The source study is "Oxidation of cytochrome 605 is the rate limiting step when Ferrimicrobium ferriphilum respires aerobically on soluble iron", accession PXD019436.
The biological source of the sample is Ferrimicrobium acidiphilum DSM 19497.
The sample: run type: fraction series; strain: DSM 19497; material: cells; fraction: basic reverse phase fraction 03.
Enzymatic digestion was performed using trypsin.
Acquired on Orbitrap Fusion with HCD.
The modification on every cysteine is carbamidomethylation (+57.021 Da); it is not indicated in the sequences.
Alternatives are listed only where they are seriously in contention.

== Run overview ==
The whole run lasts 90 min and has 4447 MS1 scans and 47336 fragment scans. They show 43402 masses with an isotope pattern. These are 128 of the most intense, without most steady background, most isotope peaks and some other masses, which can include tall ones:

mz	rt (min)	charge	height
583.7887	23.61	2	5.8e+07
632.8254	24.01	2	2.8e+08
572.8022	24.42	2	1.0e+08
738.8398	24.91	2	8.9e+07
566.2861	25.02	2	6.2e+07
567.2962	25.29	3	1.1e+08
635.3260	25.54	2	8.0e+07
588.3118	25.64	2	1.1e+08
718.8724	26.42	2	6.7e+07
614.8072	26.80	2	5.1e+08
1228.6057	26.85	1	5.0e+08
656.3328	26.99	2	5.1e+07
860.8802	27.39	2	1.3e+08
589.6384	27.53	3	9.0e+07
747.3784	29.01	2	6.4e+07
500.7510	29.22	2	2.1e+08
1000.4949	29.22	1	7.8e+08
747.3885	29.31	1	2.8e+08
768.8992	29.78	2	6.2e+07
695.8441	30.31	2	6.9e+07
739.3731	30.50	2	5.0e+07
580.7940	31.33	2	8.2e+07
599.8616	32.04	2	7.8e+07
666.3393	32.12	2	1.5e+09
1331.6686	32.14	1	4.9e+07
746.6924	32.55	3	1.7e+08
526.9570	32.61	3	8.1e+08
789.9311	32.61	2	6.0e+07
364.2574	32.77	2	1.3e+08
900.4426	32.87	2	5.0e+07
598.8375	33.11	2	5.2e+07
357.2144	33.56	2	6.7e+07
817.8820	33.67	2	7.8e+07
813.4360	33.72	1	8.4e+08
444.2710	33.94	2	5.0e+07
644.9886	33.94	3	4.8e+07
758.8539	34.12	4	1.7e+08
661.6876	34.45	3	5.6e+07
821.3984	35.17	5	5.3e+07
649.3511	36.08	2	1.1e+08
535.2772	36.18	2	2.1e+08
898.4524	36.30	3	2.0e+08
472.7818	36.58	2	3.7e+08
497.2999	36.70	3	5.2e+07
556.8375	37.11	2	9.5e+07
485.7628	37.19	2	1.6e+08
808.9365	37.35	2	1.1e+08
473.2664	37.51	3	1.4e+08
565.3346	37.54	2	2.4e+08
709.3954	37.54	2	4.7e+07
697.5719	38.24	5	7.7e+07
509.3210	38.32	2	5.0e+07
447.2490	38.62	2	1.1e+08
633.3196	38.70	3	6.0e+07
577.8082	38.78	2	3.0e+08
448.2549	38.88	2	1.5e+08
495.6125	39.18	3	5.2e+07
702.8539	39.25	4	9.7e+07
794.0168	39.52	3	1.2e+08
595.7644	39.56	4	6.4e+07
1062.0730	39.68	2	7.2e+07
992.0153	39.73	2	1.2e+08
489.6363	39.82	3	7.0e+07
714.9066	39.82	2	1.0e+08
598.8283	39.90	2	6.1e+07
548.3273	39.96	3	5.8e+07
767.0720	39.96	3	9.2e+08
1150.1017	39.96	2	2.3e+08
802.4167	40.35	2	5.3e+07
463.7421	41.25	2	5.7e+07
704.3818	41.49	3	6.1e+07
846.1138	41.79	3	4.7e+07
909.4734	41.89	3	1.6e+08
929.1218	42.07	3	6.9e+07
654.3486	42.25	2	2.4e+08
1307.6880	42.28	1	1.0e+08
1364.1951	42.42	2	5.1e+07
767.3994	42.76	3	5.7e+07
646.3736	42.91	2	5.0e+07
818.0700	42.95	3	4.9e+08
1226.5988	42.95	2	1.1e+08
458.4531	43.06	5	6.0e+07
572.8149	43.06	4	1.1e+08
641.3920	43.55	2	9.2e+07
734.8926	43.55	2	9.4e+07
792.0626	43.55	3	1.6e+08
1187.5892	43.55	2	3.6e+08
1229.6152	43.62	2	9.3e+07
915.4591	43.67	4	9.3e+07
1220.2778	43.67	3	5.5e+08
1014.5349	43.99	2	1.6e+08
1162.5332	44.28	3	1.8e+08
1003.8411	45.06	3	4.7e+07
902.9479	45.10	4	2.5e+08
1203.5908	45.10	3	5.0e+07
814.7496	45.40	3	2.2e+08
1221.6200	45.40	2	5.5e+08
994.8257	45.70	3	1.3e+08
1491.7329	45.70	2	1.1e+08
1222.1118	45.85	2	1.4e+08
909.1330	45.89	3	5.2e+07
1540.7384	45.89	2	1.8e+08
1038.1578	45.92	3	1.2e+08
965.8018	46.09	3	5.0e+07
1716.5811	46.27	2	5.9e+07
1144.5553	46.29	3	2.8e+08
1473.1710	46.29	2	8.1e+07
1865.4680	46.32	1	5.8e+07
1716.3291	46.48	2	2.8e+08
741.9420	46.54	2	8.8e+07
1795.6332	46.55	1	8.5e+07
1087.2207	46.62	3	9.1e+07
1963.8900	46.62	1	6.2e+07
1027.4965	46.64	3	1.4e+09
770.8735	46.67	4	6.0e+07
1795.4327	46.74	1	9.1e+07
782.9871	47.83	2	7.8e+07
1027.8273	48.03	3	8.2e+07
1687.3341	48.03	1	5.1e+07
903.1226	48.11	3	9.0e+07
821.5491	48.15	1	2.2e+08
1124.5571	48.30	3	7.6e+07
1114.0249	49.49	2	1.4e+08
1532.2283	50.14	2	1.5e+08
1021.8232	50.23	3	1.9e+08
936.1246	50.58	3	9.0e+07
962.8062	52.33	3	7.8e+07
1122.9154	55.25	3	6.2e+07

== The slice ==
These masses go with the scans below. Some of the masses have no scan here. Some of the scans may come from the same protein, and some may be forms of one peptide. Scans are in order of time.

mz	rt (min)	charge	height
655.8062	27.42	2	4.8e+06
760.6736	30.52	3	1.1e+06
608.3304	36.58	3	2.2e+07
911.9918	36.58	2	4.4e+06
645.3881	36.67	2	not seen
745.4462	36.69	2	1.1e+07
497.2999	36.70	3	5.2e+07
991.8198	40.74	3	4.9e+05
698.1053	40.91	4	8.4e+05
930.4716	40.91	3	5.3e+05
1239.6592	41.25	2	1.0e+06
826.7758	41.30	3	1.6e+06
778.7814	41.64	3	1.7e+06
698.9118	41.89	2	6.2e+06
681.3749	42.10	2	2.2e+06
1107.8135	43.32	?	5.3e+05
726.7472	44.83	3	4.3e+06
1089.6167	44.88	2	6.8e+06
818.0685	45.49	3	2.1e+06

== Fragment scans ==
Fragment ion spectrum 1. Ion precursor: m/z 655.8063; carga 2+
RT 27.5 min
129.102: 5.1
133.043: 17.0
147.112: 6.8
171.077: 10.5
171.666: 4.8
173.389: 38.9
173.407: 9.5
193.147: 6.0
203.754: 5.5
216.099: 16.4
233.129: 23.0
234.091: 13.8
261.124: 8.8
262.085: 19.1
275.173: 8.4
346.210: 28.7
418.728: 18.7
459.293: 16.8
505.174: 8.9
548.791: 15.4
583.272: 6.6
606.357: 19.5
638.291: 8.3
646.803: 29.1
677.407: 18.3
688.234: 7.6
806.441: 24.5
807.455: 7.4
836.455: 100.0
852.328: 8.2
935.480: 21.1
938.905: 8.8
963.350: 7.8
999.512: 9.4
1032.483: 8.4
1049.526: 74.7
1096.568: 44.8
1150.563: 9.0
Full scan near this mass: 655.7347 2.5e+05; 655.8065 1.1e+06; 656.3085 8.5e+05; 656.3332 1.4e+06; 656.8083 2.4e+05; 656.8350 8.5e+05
Rank 1: CTNEEAFLAQK
Confidence in the match: very high, 99%
Identified fragments: 147.112 = y1, 275.173 = y2, 346.210 = y3, 459.293 = y4, 606.357 = y5, 677.407 = y6, 806.441 = y7, 935.480 = y8, 1049.526 = y9, 1150.563 = y10, 262.085 = b2, 505.174 = b4, 852.328 = b7, 129.102 = y1-H2O, 1032.483 = y9-NH3, 688.234 = b6-NH3, 133.043 = a1, 234.091 = a2, 646.803 = prec-H2O++, 216.099 = internal TN

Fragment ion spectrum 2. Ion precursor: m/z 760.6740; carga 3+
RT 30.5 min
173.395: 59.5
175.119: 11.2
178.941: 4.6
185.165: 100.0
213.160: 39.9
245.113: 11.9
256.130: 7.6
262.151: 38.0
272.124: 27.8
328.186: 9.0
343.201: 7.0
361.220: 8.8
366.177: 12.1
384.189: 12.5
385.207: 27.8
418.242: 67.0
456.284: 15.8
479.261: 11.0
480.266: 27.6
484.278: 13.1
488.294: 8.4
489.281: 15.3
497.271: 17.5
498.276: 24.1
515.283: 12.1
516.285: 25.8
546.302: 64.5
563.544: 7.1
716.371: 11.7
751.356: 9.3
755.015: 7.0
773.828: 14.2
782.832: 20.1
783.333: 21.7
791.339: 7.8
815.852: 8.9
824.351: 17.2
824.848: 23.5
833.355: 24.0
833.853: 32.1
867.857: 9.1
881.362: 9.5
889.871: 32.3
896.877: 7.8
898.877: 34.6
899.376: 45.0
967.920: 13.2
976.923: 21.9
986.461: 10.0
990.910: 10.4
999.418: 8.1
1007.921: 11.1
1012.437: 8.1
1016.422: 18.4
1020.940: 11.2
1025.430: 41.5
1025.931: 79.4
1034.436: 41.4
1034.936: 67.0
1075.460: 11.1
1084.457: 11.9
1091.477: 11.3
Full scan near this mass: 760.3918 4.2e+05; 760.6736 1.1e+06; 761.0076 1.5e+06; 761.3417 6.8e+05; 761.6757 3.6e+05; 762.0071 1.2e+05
Rank 1: unassigned

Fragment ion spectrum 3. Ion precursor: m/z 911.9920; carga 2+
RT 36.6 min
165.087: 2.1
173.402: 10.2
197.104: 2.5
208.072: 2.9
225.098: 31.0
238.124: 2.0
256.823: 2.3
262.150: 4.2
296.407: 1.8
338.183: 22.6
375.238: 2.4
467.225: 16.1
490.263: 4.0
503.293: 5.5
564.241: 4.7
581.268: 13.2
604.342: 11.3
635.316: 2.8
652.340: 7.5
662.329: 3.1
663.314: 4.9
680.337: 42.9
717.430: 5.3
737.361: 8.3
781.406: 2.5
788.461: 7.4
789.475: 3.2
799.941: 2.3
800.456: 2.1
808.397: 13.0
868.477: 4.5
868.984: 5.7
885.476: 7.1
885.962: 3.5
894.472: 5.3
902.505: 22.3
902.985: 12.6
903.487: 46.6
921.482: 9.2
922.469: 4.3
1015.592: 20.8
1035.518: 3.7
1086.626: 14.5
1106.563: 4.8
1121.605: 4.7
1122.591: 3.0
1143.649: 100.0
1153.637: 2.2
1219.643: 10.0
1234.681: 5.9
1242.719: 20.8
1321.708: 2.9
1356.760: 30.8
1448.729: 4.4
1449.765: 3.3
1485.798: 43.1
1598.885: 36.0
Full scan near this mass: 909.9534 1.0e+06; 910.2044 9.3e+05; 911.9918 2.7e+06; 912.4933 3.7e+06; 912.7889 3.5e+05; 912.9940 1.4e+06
Rank 1: SHLENVGALNALTQLSR
Confidence in the match: very high, 99%
Identified fragments: 262.150 = y2, 375.238 = y3, 503.293 = y4, 604.342 = y5, 717.430 = y6, 788.461 = y7, 902.505 = y8, 1015.592 = y9, 1086.626 = y10, 1143.649 = y11, 1242.719 = y12, 1356.760 = y13, 1485.798 = y14, 1598.885 = y15, 799.941 = y15++, 868.477 = y16++, 225.098 = b2, 338.183 = b3, 467.225 = b4, 581.268 = b5, 680.337 = b6, 737.361 = b7, 808.397 = b8, 921.482 = b9, 1035.518 = b10, 1106.563 = b11, 1219.643 = b12, 885.476 = y8-NH3, 564.241 = b5-NH3, 662.329 = b6-H2O, 663.314 = b6-NH3, 652.340 = b13-NH3++, 197.104 = a2, 902.985 = prec-H2O++, 903.487 = prec-NH3++, 868.984 = y16++ 13C

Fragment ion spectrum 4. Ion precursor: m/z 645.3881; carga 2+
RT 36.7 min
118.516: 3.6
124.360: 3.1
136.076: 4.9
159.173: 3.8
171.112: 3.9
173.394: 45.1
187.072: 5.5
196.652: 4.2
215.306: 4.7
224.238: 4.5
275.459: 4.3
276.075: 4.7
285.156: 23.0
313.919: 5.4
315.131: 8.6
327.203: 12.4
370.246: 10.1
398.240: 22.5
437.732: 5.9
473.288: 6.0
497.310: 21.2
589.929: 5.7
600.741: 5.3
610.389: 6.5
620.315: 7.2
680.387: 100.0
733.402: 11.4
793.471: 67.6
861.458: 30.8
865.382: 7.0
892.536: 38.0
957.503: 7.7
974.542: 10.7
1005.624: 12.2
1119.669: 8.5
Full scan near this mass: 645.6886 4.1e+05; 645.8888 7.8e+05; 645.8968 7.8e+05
Rank 1: AVNLVIPGTHIR
Confidence in the match: high, 90%
Identified fragments: 680.387 = y6, 793.471 = y7, 892.536 = y8, 1005.624 = y9, 1119.669 = y10, 171.112 = b2, 285.156 = b3, 398.240 = b4, 497.310 = b5, 610.389 = b6, 370.246 = a4, 327.203 = internal VNL

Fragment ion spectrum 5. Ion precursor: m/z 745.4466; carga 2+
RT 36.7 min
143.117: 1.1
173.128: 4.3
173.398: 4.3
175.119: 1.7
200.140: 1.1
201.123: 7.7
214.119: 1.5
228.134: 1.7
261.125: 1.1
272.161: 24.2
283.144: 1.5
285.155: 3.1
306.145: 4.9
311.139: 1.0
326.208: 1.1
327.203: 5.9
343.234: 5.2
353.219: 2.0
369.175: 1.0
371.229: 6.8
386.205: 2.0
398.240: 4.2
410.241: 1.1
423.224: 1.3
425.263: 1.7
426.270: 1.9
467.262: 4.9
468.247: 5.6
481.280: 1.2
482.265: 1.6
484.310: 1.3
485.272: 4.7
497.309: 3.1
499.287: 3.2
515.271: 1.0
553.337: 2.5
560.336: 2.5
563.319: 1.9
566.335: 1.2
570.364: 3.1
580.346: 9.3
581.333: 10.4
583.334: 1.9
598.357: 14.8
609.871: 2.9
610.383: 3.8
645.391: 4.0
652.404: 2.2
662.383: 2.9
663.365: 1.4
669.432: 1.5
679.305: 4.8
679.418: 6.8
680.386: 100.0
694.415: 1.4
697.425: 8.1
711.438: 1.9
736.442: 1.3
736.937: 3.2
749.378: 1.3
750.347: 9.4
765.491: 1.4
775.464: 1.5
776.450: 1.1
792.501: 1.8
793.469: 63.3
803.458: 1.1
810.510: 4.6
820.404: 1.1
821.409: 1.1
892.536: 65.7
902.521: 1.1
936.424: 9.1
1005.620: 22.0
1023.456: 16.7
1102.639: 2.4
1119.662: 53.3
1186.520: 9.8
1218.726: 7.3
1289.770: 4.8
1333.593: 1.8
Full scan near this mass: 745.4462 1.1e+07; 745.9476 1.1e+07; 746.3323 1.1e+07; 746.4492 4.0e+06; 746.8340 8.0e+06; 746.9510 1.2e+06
Against scan 4, the neutral mass is about 200.12 Da heavier. The peaks in common include that scan's y6, y7, y8, y9 and y10. Shifted by that mass: that scan's b2 to 371.229 (b4 here), b3 to 485.272 (b5 here), b4 to 598.357 (b6 here), b5 to 697.425 (b7 here), b6 to 810.510 (b8 here).
Rank 1: SLAVNLVIPGTHIR
Confidence in the match: very high, 99%
Identified fragments: 175.119 = y1, 425.263 = y3, 583.334 = y5, 680.386 = y6, 793.469 = y7, 892.536 = y8, 1005.620 = y9, 1119.662 = y10, 560.336 = y10++, 1218.726 = y11, 609.871 = y11++, 1289.770 = y12, 645.391 = y12++, 201.123 = b2, 272.161 = b3, 371.229 = b4, 485.272 = b5, 598.357 = b6, 697.425 = b7, 810.510 = b8, 775.464 = y7-H2O, 1102.639 = y10-NH3, 353.219 = b4-H2O, 467.262 = b5-H2O, 468.247 = b5-NH3, 580.346 = b6-H2O, 581.333 = b6-NH3, 679.418 = b7-H2O, 792.501 = b8-H2O, 173.128 = a2, 343.234 = a4, 570.364 = a6, 669.432 = a7, 736.442 = prec-H2O++, 736.937 = prec-NH3++, 200.140 = internal NL-CO, 214.119 = internal VN, 228.134 = internal NL, 285.155 = internal AVN, 327.203 = internal VNL, 398.240 = internal LAVN, 426.270 = internal VNLV
Likely interfering peptide: SAFYSWASNMEAK [z=2] - 306.145 = b3, 679.305 = y6, 750.347 = y7, 936.424 = y8, 1023.456 = y9, 1186.520 = y10, 1333.593 = y11

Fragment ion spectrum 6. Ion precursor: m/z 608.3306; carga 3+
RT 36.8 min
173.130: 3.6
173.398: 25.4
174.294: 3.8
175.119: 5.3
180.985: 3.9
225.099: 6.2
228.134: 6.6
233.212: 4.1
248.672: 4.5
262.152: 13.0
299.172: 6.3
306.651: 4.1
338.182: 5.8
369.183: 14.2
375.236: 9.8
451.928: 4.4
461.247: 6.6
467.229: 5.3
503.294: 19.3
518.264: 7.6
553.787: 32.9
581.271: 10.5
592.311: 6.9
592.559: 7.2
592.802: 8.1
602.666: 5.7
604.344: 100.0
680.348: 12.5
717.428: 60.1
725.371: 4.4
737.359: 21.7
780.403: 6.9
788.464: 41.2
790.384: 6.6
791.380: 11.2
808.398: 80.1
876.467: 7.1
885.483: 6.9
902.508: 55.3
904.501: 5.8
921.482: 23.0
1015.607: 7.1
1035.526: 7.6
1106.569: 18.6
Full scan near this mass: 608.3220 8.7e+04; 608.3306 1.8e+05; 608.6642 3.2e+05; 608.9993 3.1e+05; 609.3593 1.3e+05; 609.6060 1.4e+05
The same neutral mass as scan 3, in a different charge state and at about the same time. The peaks in common include that scan's b11, y2, y3, y4, y5, y6, y7 and y8.
Rank 1: SHLENVGALNALTQLSR
Confidence in the match: very high, 99%
Identified fragments: 175.119 = y1, 262.152 = y2, 375.236 = y3, 503.294 = y4, 604.344 = y5, 717.428 = y6, 788.464 = y7, 902.508 = y8, 225.099 = b2, 338.182 = b3, 467.229 = b4, 581.271 = b5, 680.348 = b6, 737.359 = b7, 369.183 = b7++, 808.398 = b8, 921.482 = b9, 461.247 = b9++, 1035.526 = b10, 518.264 = b10++, 1106.569 = b11, 553.787 = b11++, 885.483 = y8-NH3, 790.384 = b8-H2O, 791.380 = b8-NH3, 780.403 = a8, 228.134 = internal LN, 299.172 = internal ALN

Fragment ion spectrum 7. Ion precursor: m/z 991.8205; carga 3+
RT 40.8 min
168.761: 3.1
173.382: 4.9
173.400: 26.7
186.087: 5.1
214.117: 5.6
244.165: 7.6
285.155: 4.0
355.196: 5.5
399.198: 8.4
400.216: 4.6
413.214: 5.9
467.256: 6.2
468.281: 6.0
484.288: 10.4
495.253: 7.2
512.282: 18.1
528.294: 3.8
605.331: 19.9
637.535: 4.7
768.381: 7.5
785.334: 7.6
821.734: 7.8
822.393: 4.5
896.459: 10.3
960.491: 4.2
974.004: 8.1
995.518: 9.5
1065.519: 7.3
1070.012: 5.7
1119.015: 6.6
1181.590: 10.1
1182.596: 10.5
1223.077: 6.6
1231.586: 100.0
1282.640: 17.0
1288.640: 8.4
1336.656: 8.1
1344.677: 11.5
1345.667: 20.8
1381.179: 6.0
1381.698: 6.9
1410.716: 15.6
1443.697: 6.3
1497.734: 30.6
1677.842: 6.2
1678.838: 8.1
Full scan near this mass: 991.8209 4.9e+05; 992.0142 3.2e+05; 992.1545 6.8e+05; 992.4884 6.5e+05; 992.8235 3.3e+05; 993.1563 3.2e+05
Rank 1: VNANIPQVCYHPMLGTIGTCDLCLVK
Confidence in the match: high, 90%
Identified fragments: 1336.656 = y12, 1677.842 = y15, 1231.586 = y21++, 214.117 = b2, 285.155 = b3, 399.198 = b4, 512.282 = b5, 1223.077 = y21-NH3++, 495.253 = b5-NH3, 484.288 = a5, 413.214 = internal NANI, 785.334 = internal PQVCYH, 1678.838 = y15 13C
Likely interfering peptide: GLTTLSGATWVQYPYTPK [z=2] - 244.165 = y2, 605.331 = y5, 995.518 = y8, 1181.590 = y9, 1282.640 = y10, 1497.734 = y13

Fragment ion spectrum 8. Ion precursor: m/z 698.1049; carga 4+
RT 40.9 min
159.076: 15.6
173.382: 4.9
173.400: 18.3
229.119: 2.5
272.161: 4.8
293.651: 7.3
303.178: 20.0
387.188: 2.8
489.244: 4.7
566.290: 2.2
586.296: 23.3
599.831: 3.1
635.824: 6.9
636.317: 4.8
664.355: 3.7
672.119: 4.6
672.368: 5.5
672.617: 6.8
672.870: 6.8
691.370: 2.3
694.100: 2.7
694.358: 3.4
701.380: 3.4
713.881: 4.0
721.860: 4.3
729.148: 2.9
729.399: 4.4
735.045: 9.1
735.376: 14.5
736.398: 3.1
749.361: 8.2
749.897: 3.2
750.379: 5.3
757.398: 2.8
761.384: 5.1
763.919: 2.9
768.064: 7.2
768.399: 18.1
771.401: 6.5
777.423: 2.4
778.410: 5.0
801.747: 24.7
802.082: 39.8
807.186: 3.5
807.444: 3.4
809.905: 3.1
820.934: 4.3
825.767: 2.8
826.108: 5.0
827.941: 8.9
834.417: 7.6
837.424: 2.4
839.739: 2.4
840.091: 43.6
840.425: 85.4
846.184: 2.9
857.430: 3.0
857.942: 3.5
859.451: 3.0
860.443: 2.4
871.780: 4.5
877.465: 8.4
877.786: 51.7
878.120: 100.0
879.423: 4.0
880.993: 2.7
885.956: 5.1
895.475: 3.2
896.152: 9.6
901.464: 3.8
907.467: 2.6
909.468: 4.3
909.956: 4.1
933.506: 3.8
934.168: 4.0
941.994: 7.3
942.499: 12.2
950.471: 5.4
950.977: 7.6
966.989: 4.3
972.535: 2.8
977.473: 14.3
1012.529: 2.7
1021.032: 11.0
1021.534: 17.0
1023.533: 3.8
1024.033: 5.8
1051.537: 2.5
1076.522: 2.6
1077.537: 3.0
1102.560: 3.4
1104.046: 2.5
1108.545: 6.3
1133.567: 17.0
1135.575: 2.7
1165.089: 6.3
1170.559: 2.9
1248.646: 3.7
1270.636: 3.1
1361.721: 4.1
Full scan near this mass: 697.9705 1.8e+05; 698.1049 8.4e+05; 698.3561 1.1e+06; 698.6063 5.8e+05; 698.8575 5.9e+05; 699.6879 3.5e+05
Rank 1: SALDTVFRPLANAYHGVVQ[Deamidated]YPADQR
Confidence in the match: very high, 98%
Identified fragments: 303.178 = y2, 489.244 = y4, 586.296 = y5, 293.651 = y5++, 749.361 = y6, 977.473 = y8, 1133.567 = y10, 1270.636 = y11, 950.471 = y17++, 735.045 = y19+++, 768.064 = y20+++, 801.747 = y21+++, 840.091 = y22+++, 877.786 = y23+++, 901.464 = y24+++, 159.076 = b2, 272.161 = b3, 387.188 = b4, 857.430 = b16++, 1021.032 = b19++, 1102.560 = b20++, 735.376 = b20+++, 1012.529 = b19-NH3++, 768.399 = y20+++ 13C, 802.082 = y21+++ 13C, 840.425 = y22+++ 13C, 878.120 = y23+++ 13C, 950.977 = y17++ 13C, 1021.534 = b19++ 13C

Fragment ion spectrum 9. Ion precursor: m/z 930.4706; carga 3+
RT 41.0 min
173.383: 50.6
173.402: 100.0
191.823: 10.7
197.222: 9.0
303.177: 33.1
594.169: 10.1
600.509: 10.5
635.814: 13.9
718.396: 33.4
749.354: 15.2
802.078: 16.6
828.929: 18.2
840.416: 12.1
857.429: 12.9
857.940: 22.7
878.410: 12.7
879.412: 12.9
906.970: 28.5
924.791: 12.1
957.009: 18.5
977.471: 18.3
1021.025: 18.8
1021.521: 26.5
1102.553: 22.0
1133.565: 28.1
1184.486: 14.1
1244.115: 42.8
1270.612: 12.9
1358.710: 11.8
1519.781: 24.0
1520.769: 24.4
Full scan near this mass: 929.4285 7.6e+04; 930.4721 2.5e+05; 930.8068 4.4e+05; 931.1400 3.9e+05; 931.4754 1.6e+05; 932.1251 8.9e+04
The same neutral mass as scan 8, at another charge and at about the same time. Recurring here: that scan's b16++, b19++, b20++, y2, y6, y8, y10 and y11.
Rank 1: SALDTVFRPLANAYHGVVQ[Deamidated]YPADQR
Confidence in the match: high, 90%
Identified fragments: 303.177 = y2, 749.354 = y6, 878.410 = y7, 977.471 = y8, 1133.565 = y10, 1270.612 = y11, 635.814 = y11++, 1519.781 = b14, 828.929 = b15++, 857.429 = b16++, 906.970 = b17++, 1021.025 = b19++, 1102.553 = b20++, 1244.115 = b23++, 924.791 = prec-NH3+++, 879.412 = y7 13C, 1021.521 = b19++ 13C

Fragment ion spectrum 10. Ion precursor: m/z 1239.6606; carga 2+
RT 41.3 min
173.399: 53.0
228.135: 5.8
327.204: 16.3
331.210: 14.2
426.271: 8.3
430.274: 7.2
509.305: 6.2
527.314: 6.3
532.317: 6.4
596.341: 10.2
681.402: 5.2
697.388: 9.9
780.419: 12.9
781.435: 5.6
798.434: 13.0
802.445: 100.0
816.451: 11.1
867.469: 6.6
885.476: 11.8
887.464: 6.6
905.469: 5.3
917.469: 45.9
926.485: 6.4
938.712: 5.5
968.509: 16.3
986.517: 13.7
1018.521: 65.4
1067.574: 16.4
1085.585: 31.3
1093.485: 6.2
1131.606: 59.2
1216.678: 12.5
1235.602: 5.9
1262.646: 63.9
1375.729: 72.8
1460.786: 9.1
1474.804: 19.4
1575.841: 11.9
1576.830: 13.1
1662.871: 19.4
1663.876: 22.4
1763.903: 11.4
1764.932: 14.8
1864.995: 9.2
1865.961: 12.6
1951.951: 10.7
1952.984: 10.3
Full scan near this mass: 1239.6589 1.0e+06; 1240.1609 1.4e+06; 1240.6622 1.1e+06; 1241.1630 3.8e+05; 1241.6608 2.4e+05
Rank 1: VVQVTSTTSTVLMLTDPSSTVGVR
Confidence in the match: very high, 99%
Identified fragments: 331.210 = y3, 430.274 = y4, 802.445 = y8, 917.469 = y9, 1018.521 = y10, 1131.606 = y11, 1262.646 = y12, 1375.729 = y13, 1474.804 = y14, 1575.841 = y15, 1662.871 = y16, 1763.903 = y17, 1864.995 = y18, 327.204 = b3, 426.271 = b4, 527.314 = b5, 816.451 = b8, 1216.678 = b12, 1460.786 = b14, 1067.574 = y21-H2O++, 509.305 = b5-H2O, 596.341 = b6-H2O, 697.388 = b7-H2O, 798.434 = b8-H2O, 885.476 = b9-H2O, 986.517 = b10-H2O, 1085.585 = b11-H2O, 228.135 = internal VQ, 1663.876 = y16 13C

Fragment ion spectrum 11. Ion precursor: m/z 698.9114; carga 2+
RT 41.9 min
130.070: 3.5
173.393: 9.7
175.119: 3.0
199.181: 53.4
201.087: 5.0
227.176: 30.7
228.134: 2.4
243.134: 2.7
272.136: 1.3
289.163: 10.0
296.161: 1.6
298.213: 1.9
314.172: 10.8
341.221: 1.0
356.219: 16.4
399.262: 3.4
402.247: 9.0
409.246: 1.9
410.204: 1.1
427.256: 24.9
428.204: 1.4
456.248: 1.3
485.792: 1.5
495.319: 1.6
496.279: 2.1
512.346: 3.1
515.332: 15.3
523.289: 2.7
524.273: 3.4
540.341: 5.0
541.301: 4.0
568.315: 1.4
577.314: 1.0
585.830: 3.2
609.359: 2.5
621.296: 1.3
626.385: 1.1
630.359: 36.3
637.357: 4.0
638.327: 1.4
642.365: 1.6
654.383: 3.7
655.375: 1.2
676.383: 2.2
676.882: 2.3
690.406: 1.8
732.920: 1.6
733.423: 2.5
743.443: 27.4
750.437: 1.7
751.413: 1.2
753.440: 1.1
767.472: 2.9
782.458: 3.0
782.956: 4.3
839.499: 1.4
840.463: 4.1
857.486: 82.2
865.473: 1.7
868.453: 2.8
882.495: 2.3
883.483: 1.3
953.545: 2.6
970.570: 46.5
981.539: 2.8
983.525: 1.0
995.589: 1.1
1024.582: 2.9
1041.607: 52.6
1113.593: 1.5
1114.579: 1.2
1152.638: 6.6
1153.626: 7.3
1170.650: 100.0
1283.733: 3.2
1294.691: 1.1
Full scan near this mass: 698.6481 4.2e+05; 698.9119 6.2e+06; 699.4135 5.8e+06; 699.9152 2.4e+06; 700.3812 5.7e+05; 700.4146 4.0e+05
Rank 1: LIEALNLDLINR
Confidence in the match: very high, 99%
Identified fragments: 175.119 = y1, 289.163 = y2, 402.247 = y3, 515.332 = y4, 630.359 = y5, 743.443 = y6, 857.486 = y7, 970.570 = y8, 485.792 = y8++, 1041.607 = y9, 1170.650 = y10, 585.830 = y10++, 1283.733 = y11, 642.365 = y11++, 227.176 = b2, 356.219 = b3, 427.256 = b4, 540.341 = b5, 654.383 = b6, 767.472 = b7, 882.495 = b8, 272.136 = y2-NH3, 840.463 = y7-NH3, 953.545 = y8-NH3, 1024.582 = y9-NH3, 1152.638 = y10-H2O, 1153.626 = y10-NH3, 577.314 = y10-NH3++, 409.246 = b4-H2O, 637.357 = b6-NH3, 750.437 = b7-NH3, 865.473 = b8-NH3, 199.181 = a2, 399.262 = a4, 512.346 = a5, 626.385 = a6, 690.406 = prec-NH3++, 201.087 = internal EA, 228.134 = internal LN, 243.134 = internal IE, 296.161 = internal IEA-H2O, 314.172 = internal IEA, 341.221 = internal LNL, 456.248 = internal LNLD

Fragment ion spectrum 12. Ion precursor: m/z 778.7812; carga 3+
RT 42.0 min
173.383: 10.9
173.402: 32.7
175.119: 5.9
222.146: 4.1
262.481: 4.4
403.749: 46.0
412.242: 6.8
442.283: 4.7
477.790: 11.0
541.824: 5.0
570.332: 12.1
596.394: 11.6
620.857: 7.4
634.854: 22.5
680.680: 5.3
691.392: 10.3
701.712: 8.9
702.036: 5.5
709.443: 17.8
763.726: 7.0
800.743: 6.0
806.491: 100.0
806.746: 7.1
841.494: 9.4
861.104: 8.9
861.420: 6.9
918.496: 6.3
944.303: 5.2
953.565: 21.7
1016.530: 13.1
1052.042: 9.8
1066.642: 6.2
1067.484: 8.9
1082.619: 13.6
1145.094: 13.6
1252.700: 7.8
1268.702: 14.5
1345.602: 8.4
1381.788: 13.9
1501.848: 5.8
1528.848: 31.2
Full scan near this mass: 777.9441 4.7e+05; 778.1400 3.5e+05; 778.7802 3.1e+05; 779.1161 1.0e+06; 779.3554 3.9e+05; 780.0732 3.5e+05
Rank 1: RGAVLVTSGLQGELFPPGLPVAR
Confidence in the match: very high, 99%
Identified fragments: 175.119 = y1, 442.283 = y4, 709.443 = y7, 806.491 = y8, 403.749 = y8++, 953.565 = y9, 1066.642 = y10, 1252.700 = y12, 596.394 = b6, 841.494 = b9, 477.790 = b10++, 1082.619 = b11, 541.824 = b11++, 570.332 = b12++, 1268.702 = b13, 634.854 = b13++, 1381.788 = b14, 691.392 = b14++, 1528.848 = b15, 412.242 = b9-H2O++

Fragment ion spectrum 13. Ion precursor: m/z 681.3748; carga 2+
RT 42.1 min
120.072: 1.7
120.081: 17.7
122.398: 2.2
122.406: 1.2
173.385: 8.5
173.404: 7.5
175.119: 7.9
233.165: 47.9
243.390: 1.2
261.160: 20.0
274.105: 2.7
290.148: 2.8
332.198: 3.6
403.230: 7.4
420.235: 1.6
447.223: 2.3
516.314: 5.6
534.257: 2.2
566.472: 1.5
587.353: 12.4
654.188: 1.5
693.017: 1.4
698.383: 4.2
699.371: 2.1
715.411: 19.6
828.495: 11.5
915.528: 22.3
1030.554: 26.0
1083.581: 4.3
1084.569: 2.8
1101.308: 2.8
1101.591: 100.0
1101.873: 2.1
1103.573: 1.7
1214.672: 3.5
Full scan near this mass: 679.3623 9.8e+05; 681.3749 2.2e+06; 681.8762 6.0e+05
Rank 1: FIADSLQAIIDR
Confidence in the match: very high, 99%
Identified fragments: 175.119 = y1, 290.148 = y2, 403.230 = y3, 516.314 = y4, 587.353 = y5, 715.411 = y6, 828.495 = y7, 915.528 = y8, 1030.554 = y9, 1101.591 = y10, 1214.672 = y11, 261.160 = b2, 332.198 = b3, 447.223 = b4, 534.257 = b5, 698.383 = y6-NH3, 1083.581 = y10-H2O, 1084.569 = y10-NH3, 233.165 = a2, 274.105 = internal ADS, 120.081 = immonium F

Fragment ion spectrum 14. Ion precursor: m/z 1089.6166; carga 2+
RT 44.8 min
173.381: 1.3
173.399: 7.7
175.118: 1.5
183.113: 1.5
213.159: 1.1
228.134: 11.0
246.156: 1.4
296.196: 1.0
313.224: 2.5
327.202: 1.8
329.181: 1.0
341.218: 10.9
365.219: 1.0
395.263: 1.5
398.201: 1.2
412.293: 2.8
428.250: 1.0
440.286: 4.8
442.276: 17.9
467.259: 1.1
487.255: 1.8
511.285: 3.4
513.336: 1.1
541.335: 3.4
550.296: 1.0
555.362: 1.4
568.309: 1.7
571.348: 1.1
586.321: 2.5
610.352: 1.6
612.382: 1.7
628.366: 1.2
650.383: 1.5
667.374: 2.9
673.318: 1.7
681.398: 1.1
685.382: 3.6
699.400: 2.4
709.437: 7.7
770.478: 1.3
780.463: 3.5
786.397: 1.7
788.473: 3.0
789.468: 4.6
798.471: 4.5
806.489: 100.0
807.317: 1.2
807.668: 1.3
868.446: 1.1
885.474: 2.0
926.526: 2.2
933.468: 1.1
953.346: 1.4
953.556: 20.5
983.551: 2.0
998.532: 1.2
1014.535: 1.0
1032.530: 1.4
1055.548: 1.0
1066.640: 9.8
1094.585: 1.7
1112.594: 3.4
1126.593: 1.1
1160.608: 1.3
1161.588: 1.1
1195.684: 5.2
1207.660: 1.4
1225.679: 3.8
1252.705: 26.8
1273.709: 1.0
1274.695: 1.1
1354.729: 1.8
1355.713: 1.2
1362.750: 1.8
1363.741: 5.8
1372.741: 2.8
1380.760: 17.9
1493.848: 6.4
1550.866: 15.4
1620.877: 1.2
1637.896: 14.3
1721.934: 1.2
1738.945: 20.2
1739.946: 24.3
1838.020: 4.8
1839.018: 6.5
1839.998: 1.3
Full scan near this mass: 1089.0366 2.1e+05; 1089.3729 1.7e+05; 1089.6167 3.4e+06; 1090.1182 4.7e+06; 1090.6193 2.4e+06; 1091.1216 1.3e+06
Compared with scan 12, this peptide measures about 156.10 Da lighter. Shared peaks include that scan's y1, y4, y7, y8, y9, y10 and y12. Moved by the same mass: that scan's b6 to 440.286 (b5 here), b9 to 685.382 (b8 here), b11 to 926.526 (b10 here), b13 to 1112.594 (b12 here), b14 to 1225.679 (b13 here).
Rank 1: GAVLVTSGLQGELFPPGLPVAR
Confidence in the match: very high, 99%
Identified fragments: 175.118 = y1, 246.156 = y2, 442.276 = y4, 555.362 = y5, 612.382 = y6, 709.437 = y7, 806.489 = y8, 953.556 = y9, 1066.640 = y10, 1195.684 = y11, 1252.705 = y12, 1380.760 = y13, 1493.848 = y14, 1550.866 = y15, 1637.896 = y16, 1738.945 = y17, 1838.020 = y18, 228.134 = b3, 341.218 = b4, 440.286 = b5, 541.335 = b6, 628.366 = b7, 685.382 = b8, 798.471 = b9, 926.526 = b10, 983.551 = b11, 1112.594 = b12, 1225.679 = b13, 1372.741 = b14, 789.468 = y8-NH3, 1362.750 = y13-H2O, 1363.741 = y13-NH3, 1620.877 = y16-NH3, 1721.934 = y17-NH3, 610.352 = b7-H2O, 667.374 = b8-H2O, 780.463 = b9-H2O, 1094.585 = b12-H2O, 1207.660 = b13-H2O, 1354.729 = b14-H2O, 1355.713 = b14-NH3, 313.224 = a4, 412.293 = a5, 513.336 = a6, 770.478 = a9, 213.159 = internal VL, 365.219 = internal PPGL, 487.255 = internal ELFP, 1739.946 = y17 13C, 1839.018 = y18 13C

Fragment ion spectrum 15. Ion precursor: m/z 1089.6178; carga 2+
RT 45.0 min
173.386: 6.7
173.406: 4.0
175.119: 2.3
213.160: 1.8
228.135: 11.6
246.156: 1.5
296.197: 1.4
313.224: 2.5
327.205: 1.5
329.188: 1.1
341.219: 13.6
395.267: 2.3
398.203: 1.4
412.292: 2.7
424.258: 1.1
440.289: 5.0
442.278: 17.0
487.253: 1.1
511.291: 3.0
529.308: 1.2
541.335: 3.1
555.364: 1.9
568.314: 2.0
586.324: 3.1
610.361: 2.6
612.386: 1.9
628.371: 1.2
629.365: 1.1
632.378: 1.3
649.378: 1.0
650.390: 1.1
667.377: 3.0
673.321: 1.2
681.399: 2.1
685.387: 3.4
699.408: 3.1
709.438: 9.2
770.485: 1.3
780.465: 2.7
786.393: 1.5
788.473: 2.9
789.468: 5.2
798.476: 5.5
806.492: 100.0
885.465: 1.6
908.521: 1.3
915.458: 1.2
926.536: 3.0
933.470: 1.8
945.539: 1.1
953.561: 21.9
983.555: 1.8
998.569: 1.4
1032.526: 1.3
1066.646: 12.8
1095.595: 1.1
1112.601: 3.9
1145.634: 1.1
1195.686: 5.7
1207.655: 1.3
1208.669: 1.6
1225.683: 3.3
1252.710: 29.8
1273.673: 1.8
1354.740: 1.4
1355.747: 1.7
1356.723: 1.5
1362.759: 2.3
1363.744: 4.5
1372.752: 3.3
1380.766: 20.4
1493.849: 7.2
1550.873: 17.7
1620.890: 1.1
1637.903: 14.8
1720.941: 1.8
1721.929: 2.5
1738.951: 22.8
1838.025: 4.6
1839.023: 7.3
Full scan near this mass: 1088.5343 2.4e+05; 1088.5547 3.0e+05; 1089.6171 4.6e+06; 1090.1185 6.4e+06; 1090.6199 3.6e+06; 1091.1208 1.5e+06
The same precursor as scan 14 and at about the same time. The peaks in common include that scan's y11, y12, y13, y14, y15, y16, y17 and y18.
Rank 1: GAVLVTSGLQGELFPPGLPVAR
Confidence in the match: very high, 99%
Identified fragments: 175.119 = y1, 246.156 = y2, 442.278 = y4, 555.364 = y5, 612.386 = y6, 709.438 = y7, 806.492 = y8, 953.561 = y9, 1066.646 = y10, 1195.686 = y11, 1252.710 = y12, 1380.766 = y13, 1493.849 = y14, 1550.873 = y15, 1637.903 = y16, 1738.951 = y17, 1838.025 = y18, 228.135 = b3, 341.219 = b4, 440.289 = b5, 541.335 = b6, 628.371 = b7, 685.387 = b8, 798.476 = b9, 926.536 = b10, 983.555 = b11, 1112.601 = b12, 1225.683 = b13, 1372.752 = b14, 789.468 = y8-NH3, 1362.759 = y13-H2O, 1363.744 = y13-NH3, 1620.890 = y16-NH3, 1720.941 = y17-H2O, 1721.929 = y17-NH3, 610.361 = b7-H2O, 667.377 = b8-H2O, 780.465 = b9-H2O, 908.521 = b10-H2O, 1354.740 = b14-H2O, 313.224 = a4, 412.292 = a5, 770.485 = a9, 213.160 = internal VL, 487.253 = internal ELFP, 1355.747 = b14-H2O 13C, 1839.023 = y18 13C

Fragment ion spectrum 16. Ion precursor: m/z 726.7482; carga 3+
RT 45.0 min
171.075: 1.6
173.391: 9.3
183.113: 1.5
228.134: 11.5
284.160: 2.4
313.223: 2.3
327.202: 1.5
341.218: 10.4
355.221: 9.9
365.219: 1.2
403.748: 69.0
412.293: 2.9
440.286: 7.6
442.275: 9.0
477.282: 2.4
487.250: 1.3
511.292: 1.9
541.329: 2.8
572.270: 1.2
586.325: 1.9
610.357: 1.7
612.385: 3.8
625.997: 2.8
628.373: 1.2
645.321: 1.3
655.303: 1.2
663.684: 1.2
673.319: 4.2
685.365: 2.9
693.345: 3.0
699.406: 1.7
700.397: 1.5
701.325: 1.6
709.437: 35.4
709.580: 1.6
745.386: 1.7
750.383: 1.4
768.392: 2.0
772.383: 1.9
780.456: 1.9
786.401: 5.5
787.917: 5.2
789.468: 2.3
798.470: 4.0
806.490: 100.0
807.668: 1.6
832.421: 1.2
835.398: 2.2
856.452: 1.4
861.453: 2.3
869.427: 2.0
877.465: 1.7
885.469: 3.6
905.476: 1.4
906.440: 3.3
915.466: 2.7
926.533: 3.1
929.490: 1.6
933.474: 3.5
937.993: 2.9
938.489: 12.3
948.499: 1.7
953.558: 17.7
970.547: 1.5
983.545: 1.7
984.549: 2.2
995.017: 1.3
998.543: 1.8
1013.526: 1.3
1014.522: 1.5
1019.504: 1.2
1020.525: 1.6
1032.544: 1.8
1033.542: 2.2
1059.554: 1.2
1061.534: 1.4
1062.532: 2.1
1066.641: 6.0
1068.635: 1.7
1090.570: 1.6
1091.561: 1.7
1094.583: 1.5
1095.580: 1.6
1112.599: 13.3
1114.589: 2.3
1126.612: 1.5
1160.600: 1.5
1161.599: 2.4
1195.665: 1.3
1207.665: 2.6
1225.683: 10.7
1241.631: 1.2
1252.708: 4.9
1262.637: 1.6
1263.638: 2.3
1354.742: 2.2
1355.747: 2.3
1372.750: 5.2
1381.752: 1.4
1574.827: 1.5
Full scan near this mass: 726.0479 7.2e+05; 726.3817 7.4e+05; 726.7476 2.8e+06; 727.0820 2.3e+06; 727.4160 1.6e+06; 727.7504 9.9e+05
The same neutral mass as scan 15, in a different charge state and at about the same time. Recurring here: that scan's b14, y4, y6, y7, y8, y9, y10 and y12.
Rank 1: GAVLVTSGLQGELFPPGLPVAR
Confidence in the match: very high, 99%
Identified fragments: 442.275 = y4, 612.385 = y6, 709.437 = y7, 355.221 = y7++, 806.490 = y8, 403.748 = y8++, 953.558 = y9, 477.282 = y9++, 1066.641 = y10, 1252.708 = y12, 228.134 = b3, 341.218 = b4, 440.286 = b5, 541.329 = b6, 628.373 = b7, 798.470 = b9, 926.533 = b10, 983.545 = b11, 1112.599 = b12, 1225.683 = b13, 1372.750 = b14, 789.468 = y8-NH3, 610.357 = b7-H2O, 780.456 = b9-H2O, 1094.583 = b12-H2O, 1095.580 = b12-NH3, 1207.665 = b13-H2O, 1354.742 = b14-H2O, 313.223 = a4, 412.293 = a5, 365.219 = internal PPGL, 1355.747 = b14-H2O 13C

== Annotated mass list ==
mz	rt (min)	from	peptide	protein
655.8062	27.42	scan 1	CTNEEAFLAQK	Putative formate dehydrogenase (A0A0D8FUU6)
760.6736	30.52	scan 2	no label	-
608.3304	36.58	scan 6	SHLENVGALNALTQLSR	mreC
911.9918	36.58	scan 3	SHLENVGALNALTQLSR	mreC
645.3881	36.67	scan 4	AVNLVIPGTHIR	mreC
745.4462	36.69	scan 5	SLAVNLVIPGTHIR	mreC
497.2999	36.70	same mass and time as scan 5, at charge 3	SLAVNLVIPGTHIR	mreC
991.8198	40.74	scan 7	VNANIPQVCYHPMLGTIGTCDLCLVK	Putative formate dehydrogenase (A0A0D8FUU6)
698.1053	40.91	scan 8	SALDTVFRPLANAYHGVVQ[Deamidated]YPADQR	mreC
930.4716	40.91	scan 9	SALDTVFRPLANAYHGVVQ[Deamidated]YPADQR	mreC
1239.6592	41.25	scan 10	VVQVTSTTSTVLMLTDPSSTVGVR	mreC
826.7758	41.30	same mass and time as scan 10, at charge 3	VVQVTSTTSTVLMLTDPSSTVGVR	mreC
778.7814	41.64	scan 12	RGAVLVTSGLQGELFPPGLPVAR	mreC
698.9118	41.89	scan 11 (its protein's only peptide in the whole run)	LIEALNLDLINR	crp (rests on one peptide)
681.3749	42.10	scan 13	FIADSLQAIIDR	Putative formate dehydrogenase (A0A0D8FUU6)
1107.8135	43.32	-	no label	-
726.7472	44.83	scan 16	GAVLVTSGLQGELFPPGLPVAR	mreC
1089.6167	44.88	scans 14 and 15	GAVLVTSGLQGELFPPGLPVAR	mreC
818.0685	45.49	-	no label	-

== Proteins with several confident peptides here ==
- Scans 1, 7 and 13: 3 peptides of Putative formate dehydrogenase (FEAC_13830, A0A0D8FUU6). These scans cover residues 29-54, 337-348 and 362-372 of its 995 residues.
- Scans 3, 4, 5, 6, 8, 9, 10, 12, 14, 15 and 16: 7 peptides of Cell shape-determining protein MreC (mreC, A0A0D8FXX3). These scans cover residues 50-74, 89-105, 160-183 and 201-237 of its 277 residues.